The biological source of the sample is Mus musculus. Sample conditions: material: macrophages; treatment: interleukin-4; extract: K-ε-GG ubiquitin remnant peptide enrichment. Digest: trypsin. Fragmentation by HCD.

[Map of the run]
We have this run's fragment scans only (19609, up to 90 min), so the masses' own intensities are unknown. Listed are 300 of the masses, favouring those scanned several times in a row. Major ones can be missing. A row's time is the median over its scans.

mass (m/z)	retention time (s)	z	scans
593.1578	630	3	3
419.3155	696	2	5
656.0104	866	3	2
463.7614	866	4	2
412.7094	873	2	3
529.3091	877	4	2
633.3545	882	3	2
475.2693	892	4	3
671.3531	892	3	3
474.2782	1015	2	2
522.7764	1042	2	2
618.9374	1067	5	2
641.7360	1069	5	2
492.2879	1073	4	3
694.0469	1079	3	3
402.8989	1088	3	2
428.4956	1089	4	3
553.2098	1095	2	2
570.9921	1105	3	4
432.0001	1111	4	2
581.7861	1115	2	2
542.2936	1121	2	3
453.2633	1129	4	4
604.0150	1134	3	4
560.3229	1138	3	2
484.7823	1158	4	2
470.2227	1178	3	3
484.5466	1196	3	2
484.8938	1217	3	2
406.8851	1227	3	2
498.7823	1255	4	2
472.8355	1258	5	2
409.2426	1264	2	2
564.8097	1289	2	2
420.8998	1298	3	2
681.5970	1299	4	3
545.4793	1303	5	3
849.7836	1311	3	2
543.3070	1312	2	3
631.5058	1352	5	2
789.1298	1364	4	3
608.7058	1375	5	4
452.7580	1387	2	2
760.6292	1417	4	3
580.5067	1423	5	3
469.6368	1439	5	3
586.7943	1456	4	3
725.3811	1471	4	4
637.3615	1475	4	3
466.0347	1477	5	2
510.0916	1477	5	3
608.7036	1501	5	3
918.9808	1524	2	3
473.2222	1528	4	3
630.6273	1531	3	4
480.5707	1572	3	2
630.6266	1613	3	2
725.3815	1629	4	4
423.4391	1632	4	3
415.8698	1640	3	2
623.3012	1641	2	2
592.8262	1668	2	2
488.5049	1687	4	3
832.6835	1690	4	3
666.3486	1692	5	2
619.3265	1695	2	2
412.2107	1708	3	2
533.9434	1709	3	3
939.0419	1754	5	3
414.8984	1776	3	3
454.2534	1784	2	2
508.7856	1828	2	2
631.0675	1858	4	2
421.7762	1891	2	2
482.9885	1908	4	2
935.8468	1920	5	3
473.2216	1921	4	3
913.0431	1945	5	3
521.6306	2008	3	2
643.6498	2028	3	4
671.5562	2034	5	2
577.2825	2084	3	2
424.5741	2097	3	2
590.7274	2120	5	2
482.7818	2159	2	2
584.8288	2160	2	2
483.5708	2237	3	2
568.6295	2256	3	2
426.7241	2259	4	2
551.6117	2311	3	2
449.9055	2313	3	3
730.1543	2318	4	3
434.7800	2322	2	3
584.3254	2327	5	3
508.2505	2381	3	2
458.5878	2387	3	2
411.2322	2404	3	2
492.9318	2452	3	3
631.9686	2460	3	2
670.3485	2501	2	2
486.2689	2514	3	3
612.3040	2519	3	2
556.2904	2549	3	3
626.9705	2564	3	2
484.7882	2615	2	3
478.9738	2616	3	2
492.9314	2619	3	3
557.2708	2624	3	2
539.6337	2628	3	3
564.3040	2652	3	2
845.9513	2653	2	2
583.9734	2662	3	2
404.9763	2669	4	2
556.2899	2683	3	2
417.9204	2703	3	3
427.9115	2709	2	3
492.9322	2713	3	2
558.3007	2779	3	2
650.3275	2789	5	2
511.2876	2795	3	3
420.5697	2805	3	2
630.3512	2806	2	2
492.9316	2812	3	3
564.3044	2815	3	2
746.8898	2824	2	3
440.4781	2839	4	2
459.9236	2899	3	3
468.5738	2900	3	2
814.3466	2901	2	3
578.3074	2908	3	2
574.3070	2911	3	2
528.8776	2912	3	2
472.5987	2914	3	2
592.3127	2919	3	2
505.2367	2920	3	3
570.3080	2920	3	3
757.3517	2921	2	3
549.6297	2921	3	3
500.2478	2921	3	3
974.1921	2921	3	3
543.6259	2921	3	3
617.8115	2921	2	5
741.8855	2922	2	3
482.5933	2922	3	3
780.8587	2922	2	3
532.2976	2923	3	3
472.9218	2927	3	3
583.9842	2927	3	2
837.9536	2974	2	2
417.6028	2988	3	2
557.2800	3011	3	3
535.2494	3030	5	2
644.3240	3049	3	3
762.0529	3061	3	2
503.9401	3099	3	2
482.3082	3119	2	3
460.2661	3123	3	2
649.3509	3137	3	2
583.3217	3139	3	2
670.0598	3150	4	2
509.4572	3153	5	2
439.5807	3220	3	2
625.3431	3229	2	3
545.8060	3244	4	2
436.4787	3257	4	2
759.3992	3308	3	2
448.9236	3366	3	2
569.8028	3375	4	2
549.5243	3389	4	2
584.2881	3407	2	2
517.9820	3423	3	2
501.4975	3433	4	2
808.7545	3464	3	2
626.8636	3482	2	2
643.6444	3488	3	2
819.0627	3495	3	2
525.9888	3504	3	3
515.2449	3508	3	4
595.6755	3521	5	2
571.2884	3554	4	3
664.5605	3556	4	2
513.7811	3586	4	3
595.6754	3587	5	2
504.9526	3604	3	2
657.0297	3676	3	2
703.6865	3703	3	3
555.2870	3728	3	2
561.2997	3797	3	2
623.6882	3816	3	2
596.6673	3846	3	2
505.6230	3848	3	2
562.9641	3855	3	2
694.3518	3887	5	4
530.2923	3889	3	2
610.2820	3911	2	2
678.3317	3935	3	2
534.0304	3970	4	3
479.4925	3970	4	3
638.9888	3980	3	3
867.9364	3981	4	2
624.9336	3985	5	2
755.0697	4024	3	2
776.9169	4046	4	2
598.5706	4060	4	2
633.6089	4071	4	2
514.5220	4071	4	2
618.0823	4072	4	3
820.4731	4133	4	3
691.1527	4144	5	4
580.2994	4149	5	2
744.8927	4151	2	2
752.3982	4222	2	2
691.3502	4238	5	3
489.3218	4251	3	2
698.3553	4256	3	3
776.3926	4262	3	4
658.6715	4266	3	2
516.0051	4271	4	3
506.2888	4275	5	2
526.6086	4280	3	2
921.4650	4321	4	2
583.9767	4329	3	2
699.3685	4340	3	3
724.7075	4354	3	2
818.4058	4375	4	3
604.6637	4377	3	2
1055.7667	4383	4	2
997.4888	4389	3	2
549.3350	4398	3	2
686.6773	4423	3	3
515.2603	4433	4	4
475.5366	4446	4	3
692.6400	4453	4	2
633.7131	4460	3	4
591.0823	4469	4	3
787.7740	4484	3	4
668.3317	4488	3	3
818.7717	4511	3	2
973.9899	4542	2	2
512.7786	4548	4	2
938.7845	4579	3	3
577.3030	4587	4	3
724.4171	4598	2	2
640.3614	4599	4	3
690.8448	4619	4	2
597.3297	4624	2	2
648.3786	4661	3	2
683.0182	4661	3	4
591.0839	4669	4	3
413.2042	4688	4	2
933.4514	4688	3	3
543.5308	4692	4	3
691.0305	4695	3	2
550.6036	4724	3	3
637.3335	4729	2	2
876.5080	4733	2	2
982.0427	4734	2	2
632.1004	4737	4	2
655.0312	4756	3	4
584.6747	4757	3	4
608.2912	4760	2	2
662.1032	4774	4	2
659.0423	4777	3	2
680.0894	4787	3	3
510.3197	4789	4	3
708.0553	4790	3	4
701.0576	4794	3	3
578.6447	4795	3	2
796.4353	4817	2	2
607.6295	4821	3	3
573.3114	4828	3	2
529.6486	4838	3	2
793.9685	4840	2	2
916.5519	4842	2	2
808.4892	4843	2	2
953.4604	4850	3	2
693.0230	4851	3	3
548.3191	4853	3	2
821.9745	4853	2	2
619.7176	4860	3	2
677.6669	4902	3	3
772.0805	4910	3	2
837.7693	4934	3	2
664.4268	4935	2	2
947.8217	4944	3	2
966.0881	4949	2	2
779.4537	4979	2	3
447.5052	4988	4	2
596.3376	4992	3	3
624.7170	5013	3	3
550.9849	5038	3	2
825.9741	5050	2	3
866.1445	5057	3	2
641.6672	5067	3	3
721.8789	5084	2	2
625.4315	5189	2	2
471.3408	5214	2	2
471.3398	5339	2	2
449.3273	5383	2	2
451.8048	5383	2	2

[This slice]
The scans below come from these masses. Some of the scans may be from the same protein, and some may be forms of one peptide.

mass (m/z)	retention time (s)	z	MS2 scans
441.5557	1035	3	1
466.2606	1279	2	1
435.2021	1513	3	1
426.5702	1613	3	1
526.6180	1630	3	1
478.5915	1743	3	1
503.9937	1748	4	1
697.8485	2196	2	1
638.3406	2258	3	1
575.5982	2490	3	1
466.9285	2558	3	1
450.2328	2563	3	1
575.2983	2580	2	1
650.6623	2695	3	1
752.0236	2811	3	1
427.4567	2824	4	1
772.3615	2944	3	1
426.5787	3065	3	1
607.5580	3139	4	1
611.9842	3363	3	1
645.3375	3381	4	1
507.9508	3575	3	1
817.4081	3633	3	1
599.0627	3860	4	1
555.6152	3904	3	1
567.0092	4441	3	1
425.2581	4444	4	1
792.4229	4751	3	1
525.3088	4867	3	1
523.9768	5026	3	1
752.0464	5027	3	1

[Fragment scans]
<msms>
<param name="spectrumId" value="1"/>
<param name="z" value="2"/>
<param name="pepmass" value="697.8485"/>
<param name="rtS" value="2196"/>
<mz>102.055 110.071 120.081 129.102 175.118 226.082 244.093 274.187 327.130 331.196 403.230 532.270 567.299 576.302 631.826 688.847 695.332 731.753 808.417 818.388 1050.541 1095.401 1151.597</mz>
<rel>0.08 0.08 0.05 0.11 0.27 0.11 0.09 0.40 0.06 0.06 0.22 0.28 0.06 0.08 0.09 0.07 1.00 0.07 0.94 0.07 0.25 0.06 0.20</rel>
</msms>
Assigned peaks: 102.055 (a1); 175.118 (y1); 226.082 (b2-H2O); 244.093 (b2); 274.187 (y2); 327.130 (b3-H2O); 403.230 (y3); 532.270 (y4); 567.299 (y8-H2O^2); 576.302 (y8^2); 688.847 (p-H2O^2); 695.332 (y5); 808.417 (y6); 1050.541 (y7); 1151.597 (y8)
Peptide matches: {"ENTK[GG]LYEEVR": "99%"}
Source protein: Activating signal cointegrator 1 complex subunit 3 (Ascc3, E9PZJ8)

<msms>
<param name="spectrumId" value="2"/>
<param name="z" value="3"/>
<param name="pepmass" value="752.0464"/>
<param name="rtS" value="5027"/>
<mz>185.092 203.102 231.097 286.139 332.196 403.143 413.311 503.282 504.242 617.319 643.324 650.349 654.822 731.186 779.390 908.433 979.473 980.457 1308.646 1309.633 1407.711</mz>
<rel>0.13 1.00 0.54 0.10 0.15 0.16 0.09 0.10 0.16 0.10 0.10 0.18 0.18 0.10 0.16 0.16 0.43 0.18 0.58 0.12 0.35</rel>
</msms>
Assigned peaks: 203.102 (a2); 231.097 (b2); 286.139 (int GDI); 332.196 (int IFA); 403.143 (b4); 503.282 (y4); 504.242 (int FDQI); 650.349 (y5); 654.822 (y10^2); 779.390 (y6); 908.433 (y7); 979.473 (y8); 1308.646 (y10); 1407.711 (y11)
Peptide matches: {"TEGDIFAIVSK[GG]AEEFDQIK": "99%"}
Source protein: Activating signal cointegrator 1 complex subunit 3 (Ascc3, E9PZJ8)

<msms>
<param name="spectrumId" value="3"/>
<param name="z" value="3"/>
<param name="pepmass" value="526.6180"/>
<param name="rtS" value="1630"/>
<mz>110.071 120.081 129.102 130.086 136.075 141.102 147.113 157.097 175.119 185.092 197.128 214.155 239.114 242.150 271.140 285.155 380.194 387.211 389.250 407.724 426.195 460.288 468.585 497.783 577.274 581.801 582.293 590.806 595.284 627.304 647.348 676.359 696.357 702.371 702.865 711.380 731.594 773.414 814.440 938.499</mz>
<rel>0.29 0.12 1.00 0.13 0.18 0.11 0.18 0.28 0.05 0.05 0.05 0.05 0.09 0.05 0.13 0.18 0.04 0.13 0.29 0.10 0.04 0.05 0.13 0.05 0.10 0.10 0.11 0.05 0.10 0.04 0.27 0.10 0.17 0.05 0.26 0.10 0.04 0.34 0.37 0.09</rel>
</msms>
Assigned peaks: 110.071 (H immonium); 129.102 (a2); 130.086 (y1-NH3); 147.113 (y1); 157.097 (b2); 214.155 (int QL-CO); 239.114 (int TH); 242.150 (int QL); 285.155 (b3); 389.250 (y2); 407.724 (y6^2); 426.195 (int PNVD); 581.801 (y9-H2O^2); 582.293 (y9-NH3^2); 590.806 (y9^2); 647.348 (y10^2); 702.371 (y11-H2O^2); 702.865 (y11-NH3^2); 711.380 (y11^2); 814.440 (y6)
Peptide matches: {"GVQLQTHPNVDK[GG]K": "99%"}
Source protein: Coatomer subunit delta (Arcn1, Q5XJY5)

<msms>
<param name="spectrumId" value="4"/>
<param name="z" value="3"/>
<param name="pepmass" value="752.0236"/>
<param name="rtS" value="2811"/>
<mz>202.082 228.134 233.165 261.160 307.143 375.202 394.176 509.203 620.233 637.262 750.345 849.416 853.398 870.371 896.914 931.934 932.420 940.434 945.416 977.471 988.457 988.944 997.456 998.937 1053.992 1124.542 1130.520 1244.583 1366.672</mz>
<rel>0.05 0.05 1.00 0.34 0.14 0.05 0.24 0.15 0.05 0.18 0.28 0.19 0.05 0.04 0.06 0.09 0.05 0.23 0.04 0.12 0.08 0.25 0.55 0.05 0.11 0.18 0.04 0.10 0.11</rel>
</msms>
Assigned peaks: 202.082 (int NS); 228.134 (int LN); 233.165 (a2); 261.160 (b2); 307.143 (y2); 375.202 (b3); 394.176 (y3); 509.203 (y4); 620.233 (y5-NH3); 637.262 (y5); 750.345 (y6); 849.416 (y7); 853.398 (y13^2); 870.371 (b8-H2O); 896.914 (y14^2); 940.434 (y15^2); 977.471 (y8); 988.457 (y16-H2O^2); 988.944 (y16-NH3^2); 997.456 (y16^2); 1053.992 (y17^2); 1124.542 (y9); 1130.520 (b9); 1366.672 (y10)
Peptide matches: {"FLNSSSDHK[GG]FQVLQDSC[Carbamidomethyl]K": "99%"}
Source protein: Activating signal cointegrator 1 complex subunit 3 (Ascc3, E9PZJ8)

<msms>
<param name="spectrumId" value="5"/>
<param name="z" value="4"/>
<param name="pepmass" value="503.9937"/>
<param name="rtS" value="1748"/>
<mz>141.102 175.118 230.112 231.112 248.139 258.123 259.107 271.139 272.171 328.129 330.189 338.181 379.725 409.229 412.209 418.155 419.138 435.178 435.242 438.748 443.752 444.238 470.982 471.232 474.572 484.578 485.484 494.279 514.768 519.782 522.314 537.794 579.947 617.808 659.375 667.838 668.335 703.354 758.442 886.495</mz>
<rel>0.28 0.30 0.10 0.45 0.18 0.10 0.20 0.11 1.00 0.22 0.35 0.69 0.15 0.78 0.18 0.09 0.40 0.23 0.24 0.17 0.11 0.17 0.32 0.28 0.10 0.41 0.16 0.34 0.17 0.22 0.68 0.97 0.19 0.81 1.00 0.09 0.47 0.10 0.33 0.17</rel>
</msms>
Assigned peaks: 175.118 (y1); 230.112 (int TQ); 248.139 (a2); 258.123 (b2-H2O); 259.107 (b2-NH3); 272.171 (y2); 330.189 (y5^2); 379.725 (y6^2); 409.229 (y3); 412.209 (y10^3); 418.155 (b3-H2O); 419.138 (b3-NH3); 435.242 (y7-NH3^2); 443.752 (y7^2); 494.279 (y8^2); 522.314 (y4); 537.794 (y9^2); 579.947 (y13^3); 617.808 (y10^2); 659.375 (y5); 668.335 (y11^2); 758.442 (y6); 886.495 (y7)
Peptide matches: {"QFC[Carbamidomethyl]K[GG]TC[Carbamidomethyl]STQVHLHPR": "99%"}
Source protein: Ubiquitin carboxyl-terminal hydrolase CYLD (Cyld, Q80TQ2)

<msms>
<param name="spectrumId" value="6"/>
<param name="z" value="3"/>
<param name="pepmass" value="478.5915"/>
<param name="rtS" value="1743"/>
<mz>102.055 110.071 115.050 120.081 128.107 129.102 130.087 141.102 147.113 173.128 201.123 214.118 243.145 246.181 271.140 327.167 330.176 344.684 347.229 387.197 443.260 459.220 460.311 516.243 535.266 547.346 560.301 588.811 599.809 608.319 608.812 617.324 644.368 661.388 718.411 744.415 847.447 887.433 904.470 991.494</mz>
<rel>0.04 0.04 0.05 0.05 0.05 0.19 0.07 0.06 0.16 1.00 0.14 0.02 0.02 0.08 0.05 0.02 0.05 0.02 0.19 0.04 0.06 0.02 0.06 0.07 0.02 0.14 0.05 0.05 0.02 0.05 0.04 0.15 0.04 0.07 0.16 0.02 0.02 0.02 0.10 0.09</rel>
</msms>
Assigned peaks: 102.055 (E immonium); 129.102 (y1-H2O); 130.087 (y1-NH3); 147.113 (y1); 173.128 (a2); 201.123 (b2); 246.181 (y2); 330.176 (int K[GG]S); 347.229 (y3); 387.197 (b7^2); 443.260 (b3); 460.311 (y4); 516.243 (int K[GG]SGE); 535.266 (b10-H2O^2); 547.346 (y5); 608.319 (y11-H2O^2); 608.812 (y11-NH3^2); 617.324 (y11^2); 644.368 (y6-NH3); 661.388 (y6); 718.411 (y7); 847.447 (y8); 887.433 (b8); 904.470 (y9); 991.494 (y10)
Peptide matches: {"SIK[GG]SGEGNSITVK": "99%"}
Source protein: Multidrug resistance-associated protein 1 (Abcc1, O35379)

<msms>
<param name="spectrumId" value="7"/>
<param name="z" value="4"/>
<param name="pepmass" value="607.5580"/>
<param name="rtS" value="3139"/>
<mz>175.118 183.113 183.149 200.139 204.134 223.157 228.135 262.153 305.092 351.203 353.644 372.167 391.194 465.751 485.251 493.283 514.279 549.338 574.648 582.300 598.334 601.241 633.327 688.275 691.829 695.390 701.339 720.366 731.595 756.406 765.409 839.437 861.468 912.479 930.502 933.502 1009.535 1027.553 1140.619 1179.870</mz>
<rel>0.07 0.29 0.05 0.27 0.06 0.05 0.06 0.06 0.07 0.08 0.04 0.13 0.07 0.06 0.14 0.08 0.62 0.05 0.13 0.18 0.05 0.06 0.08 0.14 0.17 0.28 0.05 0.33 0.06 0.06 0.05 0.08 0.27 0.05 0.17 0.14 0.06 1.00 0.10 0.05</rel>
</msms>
Assigned peaks: 175.118 (y1); 200.139 (a2); 228.135 (b2); 262.153 (y2); 305.092 (int SC[Carbamidomethyl]G); 372.167 (int AYH); 391.194 (y3); 465.751 (y7^2); 485.251 (int LAYH); 514.279 (y8^2); 574.648 (y14^3); 582.300 (int PLAYH); 601.241 (b6-H2O); 633.327 (y4); 688.275 (b7-H2O); 691.829 (b13-H2O^2); 695.390 (int PLAYHL); 720.366 (y5); 756.406 (y12^2); 861.468 (y14^2); 912.479 (y7-H2O); 930.502 (y7); 933.502 (y16^2); 1009.535 (y8-H2O); 1027.553 (y8); 1140.619 (y9)
Peptide matches: {"QVSSC[Carbamidomethyl]GSPLAYHLPPLSK[GG]ESR": "99%"}
Source protein: Isoform 2 of Triggering receptor expressed on myeloid cells 2 (Trem2, Q99NH8-2) (or a close relative)

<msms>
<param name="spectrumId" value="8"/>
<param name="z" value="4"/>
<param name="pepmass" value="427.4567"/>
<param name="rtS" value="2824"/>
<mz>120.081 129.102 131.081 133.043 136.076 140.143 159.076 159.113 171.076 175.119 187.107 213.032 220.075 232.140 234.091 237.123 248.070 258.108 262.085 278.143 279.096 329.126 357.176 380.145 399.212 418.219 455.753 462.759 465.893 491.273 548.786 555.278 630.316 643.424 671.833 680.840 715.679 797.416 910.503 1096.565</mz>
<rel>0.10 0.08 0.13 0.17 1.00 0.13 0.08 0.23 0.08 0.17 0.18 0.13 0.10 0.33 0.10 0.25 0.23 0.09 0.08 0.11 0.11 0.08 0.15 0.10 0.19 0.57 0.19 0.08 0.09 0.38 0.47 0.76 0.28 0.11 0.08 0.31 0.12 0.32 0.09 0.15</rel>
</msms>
Assigned peaks: 133.043 (C(cam) immonium); 136.076 (Y immonium); 159.113 (a2); 175.119 (y1); 187.107 (b2); 220.075 (int SC[Carbamidomethyl]-CO); 232.140 (y2); 234.091 (int C[Carbamidomethyl]T-CO); 248.070 (int SC[Carbamidomethyl]); 262.085 (int C[Carbamidomethyl]T); 278.143 (y4^2); 279.096 (int YD); 329.126 (b3-H2O); 380.145 (int TYD); 399.212 (y5^2); 418.219 (y3); 455.753 (y6^2); 491.273 (y7^2); 548.786 (y8^2); 555.278 (y4); 630.316 (y9^2); 671.833 (y10-H2O^2); 680.840 (y10^2); 797.416 (y5); 910.503 (y6); 1096.565 (y8)
Peptide matches: {"VSC[Carbamidomethyl]TYDALK[GG]HWGR": "99%"}
Source protein: Isoform 2 of Triggering receptor expressed on myeloid cells 2 (Trem2, Q99NH8-2) (or a close relative)

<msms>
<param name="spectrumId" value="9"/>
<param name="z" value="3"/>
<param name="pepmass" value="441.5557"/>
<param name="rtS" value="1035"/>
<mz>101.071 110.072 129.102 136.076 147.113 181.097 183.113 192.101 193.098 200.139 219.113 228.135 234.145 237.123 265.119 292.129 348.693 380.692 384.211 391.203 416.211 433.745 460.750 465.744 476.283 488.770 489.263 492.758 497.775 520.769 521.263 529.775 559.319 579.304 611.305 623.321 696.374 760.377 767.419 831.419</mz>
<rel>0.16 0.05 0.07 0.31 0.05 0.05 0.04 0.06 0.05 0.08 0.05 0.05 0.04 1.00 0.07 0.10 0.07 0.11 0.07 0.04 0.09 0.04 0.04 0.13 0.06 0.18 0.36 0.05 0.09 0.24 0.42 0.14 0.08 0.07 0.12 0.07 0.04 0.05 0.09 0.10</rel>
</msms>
Assigned peaks: 101.071 (Q immonium); 110.072 (H immonium); 129.102 (y1-H2O); 136.076 (Y immonium); 147.113 (y1); 200.139 (int QV-CO); 228.135 (int QV); 234.145 (y2); 237.123 (a2); 265.119 (b2); 292.129 (int YQ); 348.693 (y5-CH4SO^2); 380.692 (y5^2); 384.211 (y6-CH4SO^2); 416.211 (y6^2); 433.745 (y7-CH4SO^2); 465.744 (y7^2); 476.283 (y3); 497.775 (y8-CH4SO^2); 520.769 (y8-H2O^2); 521.263 (y8-NH3^2); 529.775 (y8^2); 559.319 (y4-CH4SO); 579.304 (y9-CH4SO^2); 611.305 (y9^2); 623.321 (y4); 760.377 (y5); 767.419 (y6-CH4SO); 831.419 (y6)
Peptide matches: {"TYQVAHM[Oxidation]K[GG]SK": "99%"}
Source protein: Multidrug resistance-associated protein 1 (Abcc1, O35379)

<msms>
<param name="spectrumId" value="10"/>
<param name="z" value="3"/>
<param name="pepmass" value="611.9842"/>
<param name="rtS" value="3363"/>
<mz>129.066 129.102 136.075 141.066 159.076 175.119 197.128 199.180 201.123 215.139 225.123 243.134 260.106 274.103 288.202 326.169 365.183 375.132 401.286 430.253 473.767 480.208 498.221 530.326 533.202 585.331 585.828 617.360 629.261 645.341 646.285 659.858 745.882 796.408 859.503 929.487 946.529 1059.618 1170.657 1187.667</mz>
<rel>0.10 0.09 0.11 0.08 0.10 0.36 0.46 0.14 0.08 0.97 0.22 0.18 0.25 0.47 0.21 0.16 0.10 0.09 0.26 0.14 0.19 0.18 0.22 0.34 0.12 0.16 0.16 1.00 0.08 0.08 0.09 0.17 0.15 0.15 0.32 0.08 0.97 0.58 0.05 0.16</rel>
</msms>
Assigned peaks: 141.066 (int TG-H2O); 159.076 (int TG); 175.119 (y1); 201.123 (int LS); 215.139 (a2); 225.123 (b2-H2O); 243.134 (b2); 260.106 (int MQ); 274.103 (int TGD); 288.202 (y2); 326.169 (b3-H2O); 375.132 (int DMQ); 401.286 (y3); 430.253 (y6^2); 473.767 (y7^2); 498.221 (b5-H2O); 530.326 (y4); 585.331 (y9-H2O^2); 585.828 (y9-NH3^2); 617.360 (y5); 629.261 (b6-H2O); 659.858 (y10^2); 745.882 (y12^2); 796.408 (y13^2); 859.503 (y6); 946.529 (y7); 1059.618 (y8); 1170.657 (y9-NH3); 1187.667 (y9)
Peptide matches: {"ELTGDMQLSK[GG]SEILR": "99%"}
Source protein: Activating signal cointegrator 1 complex subunit 3 (Ascc3, E9PZJ8)

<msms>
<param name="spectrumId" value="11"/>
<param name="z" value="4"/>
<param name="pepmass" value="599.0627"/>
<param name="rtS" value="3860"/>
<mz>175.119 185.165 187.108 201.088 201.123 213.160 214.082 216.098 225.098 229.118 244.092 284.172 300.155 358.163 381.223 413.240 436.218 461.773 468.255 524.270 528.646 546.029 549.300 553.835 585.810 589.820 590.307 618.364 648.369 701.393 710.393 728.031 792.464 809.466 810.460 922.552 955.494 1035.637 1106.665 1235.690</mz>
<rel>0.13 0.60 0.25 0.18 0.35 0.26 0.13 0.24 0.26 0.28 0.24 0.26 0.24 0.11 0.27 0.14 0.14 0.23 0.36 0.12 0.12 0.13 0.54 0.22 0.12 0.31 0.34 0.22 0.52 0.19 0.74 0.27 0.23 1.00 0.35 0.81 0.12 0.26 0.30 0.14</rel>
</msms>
Assigned peaks: 185.165 (int IV-CO); 201.088 (int EA); 201.123 (int LD-CO); 213.160 (int IV); 214.082 (b3-H2O); 216.098 (int SQ); 229.118 (int LD); 244.092 (int NE); 284.172 (y2); 300.155 (int VEA); 358.163 (int EEV); 381.223 (y3); 413.240 (int VEAL); 461.773 (y7^2); 468.255 (y4); 553.835 (y9^2); 618.364 (y10^2); 710.393 (y5); 809.466 (y6); 922.552 (y7); 1035.637 (y8); 1106.665 (y9); 1235.690 (y10)
Peptide matches: {"GSSQLDVNEEVEALIVK[GG]SPHK": "90%"}
Source protein: Multidrug resistance-associated protein 1 (Abcc1, O35379)

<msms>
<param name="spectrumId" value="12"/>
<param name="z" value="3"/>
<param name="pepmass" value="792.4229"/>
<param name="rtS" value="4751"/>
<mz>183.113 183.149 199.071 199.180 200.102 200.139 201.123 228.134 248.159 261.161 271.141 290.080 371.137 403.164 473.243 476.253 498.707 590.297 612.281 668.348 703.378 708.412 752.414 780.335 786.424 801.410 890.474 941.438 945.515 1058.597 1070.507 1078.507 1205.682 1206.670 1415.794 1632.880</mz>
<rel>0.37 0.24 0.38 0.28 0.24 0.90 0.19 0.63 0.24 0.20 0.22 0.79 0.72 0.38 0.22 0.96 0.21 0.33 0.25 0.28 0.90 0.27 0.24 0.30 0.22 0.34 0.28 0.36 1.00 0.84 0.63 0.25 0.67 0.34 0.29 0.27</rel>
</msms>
Assigned peaks: 200.139 (a2); 228.134 (b2); 248.159 (y2); 261.161 (int LF); 290.080 (int C[Carbamidomethyl]E); 371.137 (b3-NH3); 403.164 (int C[Carbamidomethyl]EI); 476.253 (y4); 590.297 (y5); 612.281 (b5-H2O); 703.378 (y6); 708.412 (y11^2); 786.424 (p-NH3^3); 941.438 (b8-H2O); 945.515 (y7); 1058.597 (y8); 1205.682 (y9); 1415.794 (y11)
Peptide matches: {"QVC[Carbamidomethyl]EIIESPLFLK[GG]LNPMTK isolated at M+1": "99%"}
Source protein: COP9 signalosome complex subunit 6 (Cops6, O88545)

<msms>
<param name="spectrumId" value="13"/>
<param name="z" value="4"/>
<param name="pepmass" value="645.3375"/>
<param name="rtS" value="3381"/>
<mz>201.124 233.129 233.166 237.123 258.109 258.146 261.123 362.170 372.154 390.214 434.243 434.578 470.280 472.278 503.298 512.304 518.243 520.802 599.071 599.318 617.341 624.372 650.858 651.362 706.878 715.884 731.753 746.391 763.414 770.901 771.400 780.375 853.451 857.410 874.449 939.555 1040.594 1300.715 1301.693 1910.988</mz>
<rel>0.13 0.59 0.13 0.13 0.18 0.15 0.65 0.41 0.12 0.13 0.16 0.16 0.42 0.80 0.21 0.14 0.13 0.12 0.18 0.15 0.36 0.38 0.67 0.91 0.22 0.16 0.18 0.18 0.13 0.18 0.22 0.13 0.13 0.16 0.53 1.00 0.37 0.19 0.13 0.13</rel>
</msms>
Assigned peaks: 233.129 (int PY-CO); 258.109 (int EQ); 258.146 (y2-H2O); 261.123 (int PY); 362.170 (int PYT); 372.154 (int NEQ); 390.214 (b2); 434.243 (y11^3); 434.578 (y11^3 isotope); 470.280 (y8^2); 472.278 (y4); 503.298 (b3); 520.802 (y9^2); 617.341 (b4); 650.858 (y11^2); 651.362 (y11^2 isotope); 706.878 (y12-NH3^2); 746.391 (b5); 770.901 (y13-NH3^2); 771.400 (y13-NH3^2 isotope); 857.410 (b6-NH3); 874.449 (b6); 939.555 (y8); 1040.594 (y9); 1300.715 (y11)
Peptide matches: {"K[GG]FLNEQFQEPYTPELKPVEK": "90%"}
Source protein: Activating signal cointegrator 1 complex subunit 3 (Ascc3, E9PZJ8)

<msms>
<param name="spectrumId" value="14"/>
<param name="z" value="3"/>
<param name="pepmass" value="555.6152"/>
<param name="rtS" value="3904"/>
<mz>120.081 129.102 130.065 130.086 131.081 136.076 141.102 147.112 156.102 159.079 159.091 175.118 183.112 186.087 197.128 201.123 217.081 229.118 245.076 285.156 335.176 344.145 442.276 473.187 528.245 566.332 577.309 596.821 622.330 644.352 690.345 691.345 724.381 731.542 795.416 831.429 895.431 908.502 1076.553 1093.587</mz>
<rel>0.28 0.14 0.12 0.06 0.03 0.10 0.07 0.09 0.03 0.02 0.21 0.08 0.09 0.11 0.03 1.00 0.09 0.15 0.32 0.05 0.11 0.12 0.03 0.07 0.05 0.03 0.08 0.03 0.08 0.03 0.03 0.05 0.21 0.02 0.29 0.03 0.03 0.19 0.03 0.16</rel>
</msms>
Assigned peaks: 120.081 (F immonium); 129.102 (y1-H2O); 130.086 (y1-NH3); 147.112 (y1); 186.087 (int GQ); 201.123 (a2); 217.081 (int DE-CO); 229.118 (b2); 245.076 (int DE); 285.156 (int VGQ); 335.176 (y3); 344.145 (b3); 473.187 (b4); 577.309 (y4); 724.381 (y5); 795.416 (y6); 908.502 (y7); 1076.553 (y9-NH3); 1093.587 (y9)
Peptide matches: {"DLDEVGQLAFK[GG]GMK": "99%"}
Source protein: Activating signal cointegrator 1 complex subunit 3 (Ascc3, E9PZJ8)

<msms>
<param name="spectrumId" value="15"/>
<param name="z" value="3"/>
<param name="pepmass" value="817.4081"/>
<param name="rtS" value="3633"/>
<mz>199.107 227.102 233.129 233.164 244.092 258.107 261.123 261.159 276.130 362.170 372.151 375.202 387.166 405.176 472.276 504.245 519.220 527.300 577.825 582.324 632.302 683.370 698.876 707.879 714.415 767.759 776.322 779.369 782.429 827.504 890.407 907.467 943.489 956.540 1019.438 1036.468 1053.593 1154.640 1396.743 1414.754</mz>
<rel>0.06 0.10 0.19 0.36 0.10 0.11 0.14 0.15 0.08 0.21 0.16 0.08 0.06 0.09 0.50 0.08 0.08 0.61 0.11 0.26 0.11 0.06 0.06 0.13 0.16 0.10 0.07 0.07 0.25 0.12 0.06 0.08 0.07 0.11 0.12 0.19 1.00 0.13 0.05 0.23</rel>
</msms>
Assigned peaks: 199.107 (int TP); 227.102 (int EP); 233.129 (int PY-CO); 233.164 (a2); 244.092 (int NE); 258.107 (int EQ); 261.123 (int PY); 261.159 (b2); 362.170 (int PYT); 372.151 (int NEQ); 375.202 (b3); 387.166 (int EQF-H2O); 405.176 (int EQF); 472.276 (y4); 504.245 (b4); 519.220 (int NEQF); 527.300 (y8^2); 577.825 (y9^2); 582.324 (int PELK[GG]); 632.302 (b5); 698.876 (y11-H2O^2); 707.879 (y11^2); 714.415 (y5); 779.369 (b6); 827.504 (y6); 890.407 (b7-NH3); 956.540 (y7); 1019.438 (b8-NH3); 1036.468 (b8); 1053.593 (y8); 1154.640 (y9); 1396.743 (y11-H2O); 1414.754 (y11)
Peptide matches: {"FLNEQFQEPYTPELK[GG]PVEK": "90%"}
Source protein: Activating signal cointegrator 1 complex subunit 3 (Ascc3, E9PZJ8)

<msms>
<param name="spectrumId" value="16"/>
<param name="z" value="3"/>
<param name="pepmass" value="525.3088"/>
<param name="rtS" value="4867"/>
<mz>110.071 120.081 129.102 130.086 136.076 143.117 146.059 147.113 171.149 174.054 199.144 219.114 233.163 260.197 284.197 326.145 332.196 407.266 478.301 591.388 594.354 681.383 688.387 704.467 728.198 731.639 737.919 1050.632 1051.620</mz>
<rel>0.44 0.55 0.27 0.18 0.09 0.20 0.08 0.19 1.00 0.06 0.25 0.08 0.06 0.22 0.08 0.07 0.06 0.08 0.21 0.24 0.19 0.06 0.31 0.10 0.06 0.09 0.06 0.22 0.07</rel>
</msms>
Assigned peaks: 110.071 (H immonium); 120.081 (F immonium); 129.102 (y1-H2O); 130.086 (y1-NH3); 147.113 (y1); 171.149 (a2); 199.144 (b2); 219.114 (int AF); 260.197 (y2); 326.145 (int STH); 332.196 (int LAF); 407.266 (y3); 478.301 (y4); 591.388 (y5); 594.354 (y10^2); 688.387 (y12^2); 704.467 (y6); 737.919 (y13^2); 1050.632 (y9)
Peptide matches: {"VVSTHGVW[Trp->Kynurenin]LLAFLK": "85%"}
Source protein: Isoform 2 of Triggering receptor expressed on myeloid cells 2 (Trem2, Q99NH8-2) (or a close relative)

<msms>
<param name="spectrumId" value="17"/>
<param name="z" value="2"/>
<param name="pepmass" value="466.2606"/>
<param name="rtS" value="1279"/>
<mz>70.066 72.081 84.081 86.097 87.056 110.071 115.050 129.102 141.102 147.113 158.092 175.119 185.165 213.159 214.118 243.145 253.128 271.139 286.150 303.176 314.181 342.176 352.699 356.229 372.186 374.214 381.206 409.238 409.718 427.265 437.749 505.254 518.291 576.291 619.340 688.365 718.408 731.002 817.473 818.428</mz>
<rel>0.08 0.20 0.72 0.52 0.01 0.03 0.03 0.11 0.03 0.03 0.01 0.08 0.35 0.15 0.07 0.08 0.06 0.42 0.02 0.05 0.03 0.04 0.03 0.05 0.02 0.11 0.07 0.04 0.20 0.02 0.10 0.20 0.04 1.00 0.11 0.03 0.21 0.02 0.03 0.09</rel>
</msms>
Assigned peaks: 86.097 (L/I immonium); 158.092 (y1-NH3); 175.119 (y1); 253.128 (y5^2); 286.150 (y3-NH3); 303.176 (y3); 314.181 (int K[GG]A); 356.229 (b2); 374.214 (y4); 409.718 (y7^2); 427.265 (b3); 505.254 (y5); 576.291 (y6); 818.428 (y7)
Peptide matches: {"LK[GG]AMAGAR": "99%"}
Source protein: A-kinase anchoring protein 17A (Akap17a, A0AAA9WW07)

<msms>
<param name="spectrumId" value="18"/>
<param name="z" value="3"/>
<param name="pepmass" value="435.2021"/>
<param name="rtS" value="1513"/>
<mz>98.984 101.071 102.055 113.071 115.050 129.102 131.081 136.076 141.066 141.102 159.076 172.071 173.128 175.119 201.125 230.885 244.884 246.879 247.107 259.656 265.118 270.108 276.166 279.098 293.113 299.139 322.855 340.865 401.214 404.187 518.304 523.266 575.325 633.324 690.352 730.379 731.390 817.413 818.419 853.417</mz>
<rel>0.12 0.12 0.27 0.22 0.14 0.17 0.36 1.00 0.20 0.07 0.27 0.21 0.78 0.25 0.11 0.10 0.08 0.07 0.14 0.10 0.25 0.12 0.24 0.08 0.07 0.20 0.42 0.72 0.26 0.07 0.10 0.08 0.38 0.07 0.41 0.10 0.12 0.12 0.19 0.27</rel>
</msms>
Assigned peaks: 102.055 (E immonium); 131.081 (a2); 136.076 (Y immonium); 141.066 (b2-H2O); 159.076 (b2); 175.119 (y1); 259.656 (y3^2); 265.118 (int EY-CO); 270.108 (b3-H2O); 276.166 (y2); 279.098 (int YD); 293.113 (int EY); 401.214 (int GK[GG]T); 518.304 (y3); 575.325 (y4); 690.352 (y5); 853.417 (y6)
Peptide matches: {"GTEYYDGK[GG]TR": "99%"}
Source protein: Activating signal cointegrator 1 complex subunit 3 (Ascc3, E9PZJ8)

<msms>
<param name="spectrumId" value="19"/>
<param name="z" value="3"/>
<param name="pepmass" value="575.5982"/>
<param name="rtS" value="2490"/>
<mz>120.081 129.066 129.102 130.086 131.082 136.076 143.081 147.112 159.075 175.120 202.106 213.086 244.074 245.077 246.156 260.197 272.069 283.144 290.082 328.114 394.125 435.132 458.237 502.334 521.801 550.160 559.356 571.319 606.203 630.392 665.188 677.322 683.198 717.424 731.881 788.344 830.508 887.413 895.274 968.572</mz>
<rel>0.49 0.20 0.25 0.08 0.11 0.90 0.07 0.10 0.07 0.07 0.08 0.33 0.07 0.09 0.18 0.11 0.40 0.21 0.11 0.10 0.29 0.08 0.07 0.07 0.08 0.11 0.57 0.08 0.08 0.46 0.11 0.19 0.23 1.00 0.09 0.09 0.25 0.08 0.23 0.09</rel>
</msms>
Assigned peaks: 129.066 (int AG); 129.102 (y1-H2O); 130.086 (y1-NH3); 131.082 (int SA-CO); 136.076 (Y immonium); 147.112 (y1); 159.075 (int SA); 213.086 (int DP); 260.197 (y2); 272.069 (b2-H2O); 290.082 (b2); 328.114 (int DDP); 394.125 (int YDD); 435.132 (b3-H2O); 458.237 (int SAGK[GG]); 502.334 (y3); 521.801 (y9^2); 550.160 (b4-H2O); 559.356 (y4); 630.392 (y5); 665.188 (b5-H2O); 683.198 (b5); 717.424 (y6); 830.508 (y7); 895.274 (b7)
Peptide matches: {"EC[Carbamidomethyl]YDDPDISAGK[GG]IK": "99%"}
Source protein: Ubiquitin carboxyl-terminal hydrolase CYLD (Cyld, Q80TQ2)

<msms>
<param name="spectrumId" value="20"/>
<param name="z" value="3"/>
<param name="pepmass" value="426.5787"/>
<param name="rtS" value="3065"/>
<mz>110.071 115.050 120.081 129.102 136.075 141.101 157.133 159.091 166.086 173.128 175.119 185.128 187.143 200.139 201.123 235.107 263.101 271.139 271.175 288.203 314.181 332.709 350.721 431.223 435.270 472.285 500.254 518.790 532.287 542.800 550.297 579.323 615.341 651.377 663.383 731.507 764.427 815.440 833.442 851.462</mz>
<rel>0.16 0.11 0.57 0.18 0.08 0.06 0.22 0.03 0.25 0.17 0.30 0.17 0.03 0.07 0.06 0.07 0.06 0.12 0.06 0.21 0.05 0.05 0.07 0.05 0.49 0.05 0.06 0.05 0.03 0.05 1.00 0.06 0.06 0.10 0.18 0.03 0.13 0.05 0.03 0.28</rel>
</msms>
Assigned peaks: 120.081 (F immonium); 157.133 (a2); 175.119 (y1); 185.128 (b2); 235.107 (int DF-CO); 263.101 (int DF); 271.175 (y2-NH3); 288.203 (y2); 314.181 (int AK[GG]); 431.223 (int K[GG]ST); 435.270 (y3); 532.287 (y4-H2O); 550.297 (y4); 615.341 (b5); 663.383 (y5); 764.427 (y6); 833.442 (y7-H2O); 851.462 (y7)
Peptide matches: {"IAK[GG]STLDFIR": "99%"}
Source protein: A-kinase anchoring protein 17A (Akap17a, A0AAA9WW07)

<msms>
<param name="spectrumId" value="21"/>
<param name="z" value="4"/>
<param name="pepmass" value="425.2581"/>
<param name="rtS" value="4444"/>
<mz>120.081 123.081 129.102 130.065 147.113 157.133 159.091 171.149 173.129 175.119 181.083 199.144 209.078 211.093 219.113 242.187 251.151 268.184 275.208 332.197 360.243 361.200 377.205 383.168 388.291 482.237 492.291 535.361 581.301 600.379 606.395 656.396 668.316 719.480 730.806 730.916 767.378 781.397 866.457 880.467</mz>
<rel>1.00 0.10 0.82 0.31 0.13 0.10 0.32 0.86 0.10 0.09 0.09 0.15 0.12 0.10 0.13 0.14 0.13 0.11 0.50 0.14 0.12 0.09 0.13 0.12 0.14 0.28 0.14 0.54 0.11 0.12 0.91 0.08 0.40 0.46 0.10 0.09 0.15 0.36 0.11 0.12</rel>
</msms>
Relative to scan 16, the neutral mass is about 124.10 Da heavier. Shared peaks include scan 16's b2 and y1. Moved by the same mass, divided by the ion's charge: scan 16's y10^2 to 656.396 (y11^2 here).
Assigned peaks: 120.081 (F immonium); 129.102 (y1-H2O); 147.113 (y1); 159.091 (W immonium); 171.149 (a2); 199.144 (b2); 219.113 (int AF); 242.187 (int LK); 268.184 (y4^2); 275.208 (y2); 332.197 (int LAF); 360.243 (y6^2); 383.168 (int STHG); 388.291 (y3); 535.361 (y4); 581.301 (b6); 606.395 (y5); 656.396 (y11^2); 719.480 (y6); 866.457 (b8)
Peptide matches: {"VVSTHGVWLLAFLKK": "99%"}
Source protein: Isoform 2 of Triggering receptor expressed on myeloid cells 2 (Trem2, Q99NH8-2) (or a close relative)

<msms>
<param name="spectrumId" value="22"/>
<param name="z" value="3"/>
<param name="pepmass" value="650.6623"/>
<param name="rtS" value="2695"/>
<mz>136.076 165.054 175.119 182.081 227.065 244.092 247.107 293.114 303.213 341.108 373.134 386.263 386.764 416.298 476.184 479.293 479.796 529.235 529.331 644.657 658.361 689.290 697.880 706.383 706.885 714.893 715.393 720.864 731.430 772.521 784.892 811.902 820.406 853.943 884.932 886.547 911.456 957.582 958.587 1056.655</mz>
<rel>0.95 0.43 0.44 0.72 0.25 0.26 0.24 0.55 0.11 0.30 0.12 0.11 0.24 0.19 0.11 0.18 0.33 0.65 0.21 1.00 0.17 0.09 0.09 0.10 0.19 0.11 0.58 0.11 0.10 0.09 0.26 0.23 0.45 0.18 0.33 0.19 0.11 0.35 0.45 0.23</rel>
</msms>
Assigned peaks: 136.076 (Y immonium); 175.119 (y1); 227.065 (b2-NH3); 244.092 (b2); 303.213 (y2); 341.108 (b3-NH3); 373.134 (int NEE); 386.263 (y5^2); 386.764 (y5^2 isotope); 416.298 (y3); 479.293 (y7^2); 479.796 (y7^2 isotope); 644.657 (p-NH3^3); 706.383 (y11-NH3^2); 706.885 (y11-NH3^2 isotope); 714.893 (y11^2); 715.393 (y11^2 isotope); 886.547 (y6); 957.582 (y7); 958.587 (y7 isotope); 1056.655 (y8)
Peptide matches: {"QDNYNEEVADLK[GG]LKR isolated at M+1": "90%"}
Source protein: Activating signal cointegrator 1 complex subunit 3 (Ascc3, E9PZJ8)

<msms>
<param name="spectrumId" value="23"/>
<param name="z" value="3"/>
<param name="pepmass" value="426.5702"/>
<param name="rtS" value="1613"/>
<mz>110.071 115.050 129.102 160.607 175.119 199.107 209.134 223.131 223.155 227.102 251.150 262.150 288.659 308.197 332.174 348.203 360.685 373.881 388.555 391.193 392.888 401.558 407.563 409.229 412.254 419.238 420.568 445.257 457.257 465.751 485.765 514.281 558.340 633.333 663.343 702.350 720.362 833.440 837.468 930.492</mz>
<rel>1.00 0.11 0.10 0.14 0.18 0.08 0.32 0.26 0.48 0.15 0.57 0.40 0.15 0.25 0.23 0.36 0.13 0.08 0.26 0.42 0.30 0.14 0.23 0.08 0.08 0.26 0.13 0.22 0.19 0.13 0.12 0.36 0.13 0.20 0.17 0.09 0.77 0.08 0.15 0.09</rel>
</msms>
Relative to scan 7, the neutral mass is about 1149.51 Da lighter. Recurring here: scan 7's y1, y2, y3, y4, y5, y7, y7^2 and y8^2.
Assigned peaks: 110.071 (H immonium); 175.119 (y1); 223.131 (b4^2); 223.155 (a2); 251.150 (b2); 262.150 (y2); 308.197 (int LPP); 348.203 (b3); 360.685 (y5^2); 391.193 (y3); 420.568 (p-H2O^3); 445.257 (b4); 465.751 (y7^2); 514.281 (y8^2); 558.340 (b5); 633.333 (y4); 702.350 (y5-H2O); 720.362 (y5); 833.440 (y6); 930.492 (y7)
Peptide matches: {"HLPPLSK[GG]ESR": "99%"}
Source protein: Isoform 2 of Triggering receptor expressed on myeloid cells 2 (Trem2, Q99NH8-2) (or a close relative)

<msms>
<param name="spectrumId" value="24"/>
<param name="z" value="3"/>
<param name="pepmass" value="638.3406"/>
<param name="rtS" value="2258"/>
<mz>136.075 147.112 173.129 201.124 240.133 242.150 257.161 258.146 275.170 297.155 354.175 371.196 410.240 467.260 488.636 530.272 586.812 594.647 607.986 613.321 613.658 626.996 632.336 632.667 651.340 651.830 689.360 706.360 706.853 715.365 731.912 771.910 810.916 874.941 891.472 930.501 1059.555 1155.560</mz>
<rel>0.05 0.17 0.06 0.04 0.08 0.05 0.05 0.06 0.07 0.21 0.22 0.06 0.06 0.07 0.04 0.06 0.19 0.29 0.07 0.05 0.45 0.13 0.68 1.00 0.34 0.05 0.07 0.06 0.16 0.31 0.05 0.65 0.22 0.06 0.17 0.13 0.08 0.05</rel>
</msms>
Assigned peaks: 147.112 (y1); 242.150 (int LQ); 257.161 (y2-H2O); 258.146 (y2-NH3); 275.170 (y2); 354.175 (b2-NH3); 371.196 (b5^2); 467.260 (b3-NH3); 530.272 (y8^2); 586.812 (y9^2); 632.336 (p-H2O^3); 632.667 (p-NH3^3); 651.340 (y10^2); 689.360 (y5); 706.360 (y11-H2O^2); 706.853 (y11-NH3^2); 715.365 (y11^2); 771.910 (y12^2); 810.916 (b12-H2O^2); 874.941 (b13-H2O^2); 930.501 (y7); 1059.555 (y8)
Peptide matches: {"QK[GG]LQELELQREEQK": "99%"}
Source protein: A-kinase anchoring protein 17A (Akap17a, A0AAA9WW07)

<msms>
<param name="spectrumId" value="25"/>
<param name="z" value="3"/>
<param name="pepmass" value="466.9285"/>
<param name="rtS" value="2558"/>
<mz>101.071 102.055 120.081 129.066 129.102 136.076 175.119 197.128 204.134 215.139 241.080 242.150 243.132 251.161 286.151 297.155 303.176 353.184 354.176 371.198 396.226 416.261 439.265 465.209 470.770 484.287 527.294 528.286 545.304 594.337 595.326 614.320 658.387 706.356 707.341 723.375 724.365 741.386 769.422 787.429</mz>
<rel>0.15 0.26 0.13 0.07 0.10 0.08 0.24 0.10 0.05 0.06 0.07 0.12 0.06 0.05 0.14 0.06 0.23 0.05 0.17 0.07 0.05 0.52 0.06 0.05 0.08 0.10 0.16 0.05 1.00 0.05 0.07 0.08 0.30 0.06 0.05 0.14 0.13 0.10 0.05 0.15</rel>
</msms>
Assigned peaks: 101.071 (a1); 102.055 (E immonium); 175.119 (y1); 215.139 (int EL-CO); 242.150 (int LQ); 243.132 (int EL); 286.151 (y2-NH3); 303.176 (y2); 354.176 (b2-NH3); 416.261 (y3); 484.287 (b3); 527.294 (y4-H2O); 545.304 (y4); 594.337 (b4-H2O); 658.387 (y5); 723.375 (b5-H2O); 724.365 (b5-NH3); 741.386 (b5); 769.422 (y6-H2O); 787.429 (y6)
Peptide matches: {"QK[GG]LQELELQR": "99%"}
Source protein: A-kinase anchoring protein 17A (Akap17a, A0AAA9WW07)

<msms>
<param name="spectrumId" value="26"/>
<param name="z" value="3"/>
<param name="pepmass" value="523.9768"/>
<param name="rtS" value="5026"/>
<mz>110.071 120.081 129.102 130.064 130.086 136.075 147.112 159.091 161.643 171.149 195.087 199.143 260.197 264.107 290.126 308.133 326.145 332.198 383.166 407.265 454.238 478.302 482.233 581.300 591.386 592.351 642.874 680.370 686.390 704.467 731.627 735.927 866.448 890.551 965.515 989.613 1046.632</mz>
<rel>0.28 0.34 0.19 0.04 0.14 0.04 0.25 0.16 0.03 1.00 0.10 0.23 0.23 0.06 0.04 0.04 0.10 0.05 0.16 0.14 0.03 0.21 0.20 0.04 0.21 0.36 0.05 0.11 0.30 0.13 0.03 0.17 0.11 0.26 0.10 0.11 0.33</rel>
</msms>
Compared with scan 16, this peptide measures about 4.00 Da lighter. Recurring here: scan 16's b2, y1, y2, y3, y4, y5 and y6. Moved by the same mass, divided by the ion's charge: scan 16's y9 to 1046.632, y10^2 to 592.351, y12^2 to 686.390, y13^2 to 735.927.
Assigned peaks: 110.071 (H immonium); 120.081 (F immonium); 129.102 (y1-H2O); 130.086 (y1-NH3); 147.112 (y1); 159.091 (W immonium); 171.149 (a2); 195.087 (int HG); 199.143 (b2); 260.197 (y2); 308.133 (int STH-H2O); 326.145 (int STH); 332.198 (int LAF); 383.166 (int STHG); 407.265 (y3); 478.302 (y4); 581.300 (b6); 591.386 (y5); 592.351 (y10^2); 642.874 (y11^2); 680.370 (b7); 686.390 (y12^2); 704.467 (y6); 735.927 (y13^2); 866.448 (b8); 890.551 (y7); 989.613 (y8); 1046.632 (y9)
Peptide matches: {"VVSTHGVWLLAFLK": "99%"}
Source protein: Isoform 2 of Triggering receptor expressed on myeloid cells 2 (Trem2, Q99NH8-2) (or a close relative)

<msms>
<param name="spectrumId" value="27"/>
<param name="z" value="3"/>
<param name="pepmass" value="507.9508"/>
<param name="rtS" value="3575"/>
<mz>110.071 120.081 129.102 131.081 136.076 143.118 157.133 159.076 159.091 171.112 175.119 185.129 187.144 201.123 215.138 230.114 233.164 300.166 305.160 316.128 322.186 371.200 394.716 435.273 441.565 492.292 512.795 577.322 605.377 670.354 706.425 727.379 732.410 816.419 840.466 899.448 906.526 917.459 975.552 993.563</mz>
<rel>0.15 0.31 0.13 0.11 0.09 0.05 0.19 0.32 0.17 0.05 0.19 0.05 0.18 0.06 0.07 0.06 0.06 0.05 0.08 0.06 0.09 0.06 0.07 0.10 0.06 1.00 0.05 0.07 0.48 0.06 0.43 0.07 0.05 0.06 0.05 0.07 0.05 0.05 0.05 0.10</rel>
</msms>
Assigned peaks: 120.081 (F immonium); 131.081 (a2); 143.118 (int LG-CO); 159.076 (b2); 171.112 (int LG); 175.119 (y1); 187.144 (int LT-CO); 201.123 (int SL); 215.138 (int LT); 230.114 (b3); 300.166 (int GK[GG]); 305.160 (y2-NH3); 322.186 (y2); 371.200 (int AGK[GG]); 435.273 (y3); 492.292 (y4); 605.377 (y5); 706.425 (y6); 816.419 (b8); 899.448 (b9-H2O); 906.526 (y8); 917.459 (b9); 975.552 (y9-H2O); 993.563 (y9)
Peptide matches: {"TGAGK[GG]SSLTLGLFR": "99%"}
Source protein: Multidrug resistance-associated protein 1 (Abcc1, O35379)

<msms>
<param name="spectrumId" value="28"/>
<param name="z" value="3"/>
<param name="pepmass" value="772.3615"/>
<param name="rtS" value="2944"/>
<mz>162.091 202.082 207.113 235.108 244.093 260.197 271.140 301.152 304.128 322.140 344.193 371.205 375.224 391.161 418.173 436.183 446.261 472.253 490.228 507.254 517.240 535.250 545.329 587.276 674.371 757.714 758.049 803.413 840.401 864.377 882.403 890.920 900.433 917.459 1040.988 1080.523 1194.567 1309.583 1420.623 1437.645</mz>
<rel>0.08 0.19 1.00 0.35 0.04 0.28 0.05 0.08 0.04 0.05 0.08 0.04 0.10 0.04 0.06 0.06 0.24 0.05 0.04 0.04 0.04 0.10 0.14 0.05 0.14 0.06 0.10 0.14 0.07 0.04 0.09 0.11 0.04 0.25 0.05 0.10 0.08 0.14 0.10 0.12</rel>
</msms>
Assigned peaks: 202.082 (int SN); 207.113 (a2); 235.108 (b2); 244.093 (int QD); 260.197 (y2); 301.152 (int SNV); 304.128 (b3-H2O); 322.140 (b3); 344.193 (int TK[GG]); 371.205 (int K[GG]Q); 375.224 (y3); 418.173 (b4-H2O); 436.183 (b4); 446.261 (y4); 472.253 (int TK[GG]Q); 507.254 (a5); 517.240 (b5-H2O); 535.250 (b5); 545.329 (y5); 587.276 (int TK[GG]QD); 674.371 (y6); 803.413 (y7); 840.401 (y13^2); 882.403 (y14-NH3^2); 890.920 (y14^2); 900.433 (y8-NH3); 917.459 (y8); 1040.988 (y17^2); 1080.523 (y9); 1194.567 (y10); 1309.583 (y11); 1420.623 (y12-NH3); 1437.645 (y12)
Peptide matches: {"SFSNVTK[GG]QDNYNEEVADLK": "99%"}
Source protein: Activating signal cointegrator 1 complex subunit 3 (Ascc3, E9PZJ8)

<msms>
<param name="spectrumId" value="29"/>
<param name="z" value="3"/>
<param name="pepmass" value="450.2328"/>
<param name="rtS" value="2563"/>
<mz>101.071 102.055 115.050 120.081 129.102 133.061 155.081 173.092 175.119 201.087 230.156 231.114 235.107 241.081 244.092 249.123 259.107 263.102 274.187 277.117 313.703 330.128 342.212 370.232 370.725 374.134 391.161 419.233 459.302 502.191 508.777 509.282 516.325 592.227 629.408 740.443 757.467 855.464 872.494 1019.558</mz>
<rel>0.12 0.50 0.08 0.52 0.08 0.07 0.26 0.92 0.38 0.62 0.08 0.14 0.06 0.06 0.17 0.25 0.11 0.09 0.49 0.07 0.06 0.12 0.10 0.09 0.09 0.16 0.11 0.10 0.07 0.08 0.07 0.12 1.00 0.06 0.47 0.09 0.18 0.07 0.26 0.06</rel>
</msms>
Assigned peaks: 101.071 (Q immonium); 102.055 (E immonium); 120.081 (F immonium); 173.092 (a2); 175.119 (y1); 201.087 (b2); 235.107 (int FD-CO); 244.092 (int DQ); 249.123 (int EF-CO); 259.107 (int EF-H2O); 263.102 (int FD); 274.187 (y2); 277.117 (int EF); 330.128 (b3); 342.212 (int K[GG]V); 370.725 (y5-NH3^2); 391.161 (int FDQ); 516.325 (y3); 592.227 (b5); 629.408 (y4); 740.443 (y5-NH3); 757.467 (y5); 855.464 (y6-NH3); 872.494 (y6); 1019.558 (y7)
Peptide matches: {"AEEFDQIK[GG]VR": "99%"}
Source protein: Activating signal cointegrator 1 complex subunit 3 (Ascc3, E9PZJ8)

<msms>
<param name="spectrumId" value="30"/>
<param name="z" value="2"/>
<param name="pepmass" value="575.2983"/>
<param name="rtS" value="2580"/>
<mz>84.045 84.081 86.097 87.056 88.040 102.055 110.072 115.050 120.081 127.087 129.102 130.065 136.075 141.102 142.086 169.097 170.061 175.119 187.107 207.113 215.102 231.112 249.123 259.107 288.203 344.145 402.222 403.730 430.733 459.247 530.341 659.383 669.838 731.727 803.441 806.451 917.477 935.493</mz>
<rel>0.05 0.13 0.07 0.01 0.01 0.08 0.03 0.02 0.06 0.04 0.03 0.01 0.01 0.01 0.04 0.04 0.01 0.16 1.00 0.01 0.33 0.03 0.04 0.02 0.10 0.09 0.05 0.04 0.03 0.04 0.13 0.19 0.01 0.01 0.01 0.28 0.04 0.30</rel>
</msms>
Assigned peaks: 84.045 (E-H2O immonium); 86.097 (L/I immonium); 88.040 (a1); 102.055 (E immonium); 120.081 (F immonium); 175.119 (y1); 187.107 (a2); 215.102 (b2); 288.203 (y2); 344.145 (b3); 403.730 (y5^2); 459.247 (y6-H2O^2); 530.341 (y3); 659.383 (y4); 806.451 (y5); 917.477 (y6-H2O); 935.493 (y6)
Peptide matches: {"DVEFEK[GG]IR": "99%"}
Source protein: Activating signal cointegrator 1 complex subunit 3 (Ascc3, E9PZJ8)

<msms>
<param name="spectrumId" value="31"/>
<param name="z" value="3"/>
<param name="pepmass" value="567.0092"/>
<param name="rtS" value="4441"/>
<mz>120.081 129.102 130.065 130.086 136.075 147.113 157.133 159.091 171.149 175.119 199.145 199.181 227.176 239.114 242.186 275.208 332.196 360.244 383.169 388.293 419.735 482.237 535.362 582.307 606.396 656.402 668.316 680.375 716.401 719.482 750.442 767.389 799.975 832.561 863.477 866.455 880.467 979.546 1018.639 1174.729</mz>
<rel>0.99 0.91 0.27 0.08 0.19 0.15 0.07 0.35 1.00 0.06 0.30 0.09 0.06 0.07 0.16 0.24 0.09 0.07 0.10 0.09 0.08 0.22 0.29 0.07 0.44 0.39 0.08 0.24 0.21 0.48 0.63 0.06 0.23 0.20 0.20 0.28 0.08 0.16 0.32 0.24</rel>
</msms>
Assigned peaks: 120.081 (F immonium); 129.102 (y1-H2O); 130.086 (y1-NH3); 147.113 (y1); 159.091 (W immonium); 171.149 (a2); 199.145 (b2); 199.181 (int LL-CO); 227.176 (int LL); 239.114 (int TH); 242.186 (int LK); 275.208 (y2); 332.196 (int LAF); 360.244 (y6^2); 383.169 (int STHG); 388.293 (y3); 535.362 (y4); 606.396 (y5); 656.402 (y11^2); 680.375 (b7); 719.482 (y6); 750.442 (y13^2); 799.975 (y14^2); 832.561 (y7); 866.455 (b8); 979.546 (b9); 1018.639 (y8); 1174.729 (y10)
Peptide matches: {"VVSTHGVWLLAFLKK isolated at M+1": "99%"}
Source protein: Isoform 2 of Triggering receptor expressed on myeloid cells 2 (Trem2, Q99NH8-2) (or a close relative)

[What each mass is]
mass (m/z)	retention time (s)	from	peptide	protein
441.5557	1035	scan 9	TYQVAHM[Oxidation]K[GG]SK	Abcc1
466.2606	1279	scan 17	LK[GG]AMAGAR	Akap17a
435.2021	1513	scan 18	GTEYYDGK[GG]TR	Ascc3
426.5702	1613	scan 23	HLPPLSK[GG]ESR	Trem2 (or a close relative)
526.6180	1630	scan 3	GVQLQTHPNVDK[GG]K	Arcn1
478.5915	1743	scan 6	SIK[GG]SGEGNSITVK	Abcc1
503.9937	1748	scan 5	QFC[Carbamidomethyl]K[GG]TC[Carbamidomethyl]STQVHLHPR	Cyld
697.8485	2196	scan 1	ENTK[GG]LYEEVR	Ascc3
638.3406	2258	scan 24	QK[GG]LQELELQREEQK	Akap17a
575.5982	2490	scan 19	EC[Carbamidomethyl]YDDPDISAGK[GG]IK	Cyld
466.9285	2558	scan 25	QK[GG]LQELELQR	Akap17a
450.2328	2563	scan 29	AEEFDQIK[GG]VR	Ascc3
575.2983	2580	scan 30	DVEFEK[GG]IR	Ascc3
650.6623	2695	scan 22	QDNYNEEVADLK[GG]LKR isolated at M+1	Ascc3
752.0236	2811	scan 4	FLNSSSDHK[GG]FQVLQDSC[Carbamidomethyl]K	Ascc3
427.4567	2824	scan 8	VSC[Carbamidomethyl]TYDALK[GG]HWGR	Trem2 (or a close relative)
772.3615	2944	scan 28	SFSNVTK[GG]QDNYNEEVADLK	Ascc3
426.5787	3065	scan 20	IAK[GG]STLDFIR	Akap17a
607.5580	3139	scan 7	QVSSC[Carbamidomethyl]GSPLAYHLPPLSK[GG]ESR	Trem2 (or a close relative)
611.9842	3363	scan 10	ELTGDMQLSK[GG]SEILR	Ascc3
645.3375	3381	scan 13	K[GG]FLNEQFQEPYTPELKPVEK	Ascc3
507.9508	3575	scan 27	TGAGK[GG]SSLTLGLFR	Abcc1
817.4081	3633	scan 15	FLNEQFQEPYTPELK[GG]PVEK	Ascc3
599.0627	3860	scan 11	GSSQLDVNEEVEALIVK[GG]SPHK	Abcc1
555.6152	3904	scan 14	DLDEVGQLAFK[GG]GMK	Ascc3
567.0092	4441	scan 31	VVSTHGVWLLAFLKK isolated at M+1	Trem2 (or a close relative)
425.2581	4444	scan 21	VVSTHGVWLLAFLKK	Trem2 (or a close relative)
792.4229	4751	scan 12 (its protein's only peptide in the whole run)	QVC[Carbamidomethyl]EIIESPLFLK[GG]LNPMTK isolated at M+1	Cops6 (rests on one peptide)
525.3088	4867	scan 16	VVSTHGVW[Trp->Kynurenin]LLAFLK	Trem2 (or a close relative)
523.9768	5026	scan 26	VVSTHGVWLLAFLK	Trem2 (or a close relative)
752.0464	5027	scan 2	TEGDIFAIVSK[GG]AEEFDQIK	Ascc3

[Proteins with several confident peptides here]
- Scans 1, 2, 4, 10, 13, 14, 15, 18, 22, 28, 29 and 30: 12 peptides of Activating signal cointegrator 1 complex subunit 3 (Ascc3, E9PZJ8). These scans cover residues 12-33, 198-217, 294-311, 395-402, 434-443, 463-476, 564-578, 1008-1028 and 1665-1674 of its 2198 residues.
- Scans 5 and 19: 2 peptides of Ubiquitin carboxyl-terminal hydrolase CYLD (Cyld, Q80TQ2). These scans cover residues 797-825 of its 952 residues.
- Scans 6, 9, 11 and 27: 4 peptides of Multidrug resistance-associated protein 1 (Abcc1, O35379). These scans cover residues 288-308, 490-499, 635-647 and 1326-1339 of its 1528 residues.
- Scans 7, 8, 16, 21, 23, 26 and 31: 5 peptides of Isoform 2 of Triggering receptor expressed on myeloid cells 2 (Trem2, Q99NH8-2). These scans cover residues 34-46, 63-77 and 162-182 of its 249 residues. Each could also come from a close relative.
- Scans 17, 20, 24 and 25: 4 peptides of A-kinase anchoring protein 17A (Akap17a, A0AAA9WW07). These scans cover residues 55-62, 71-80 and 332-345 of its 717 residues.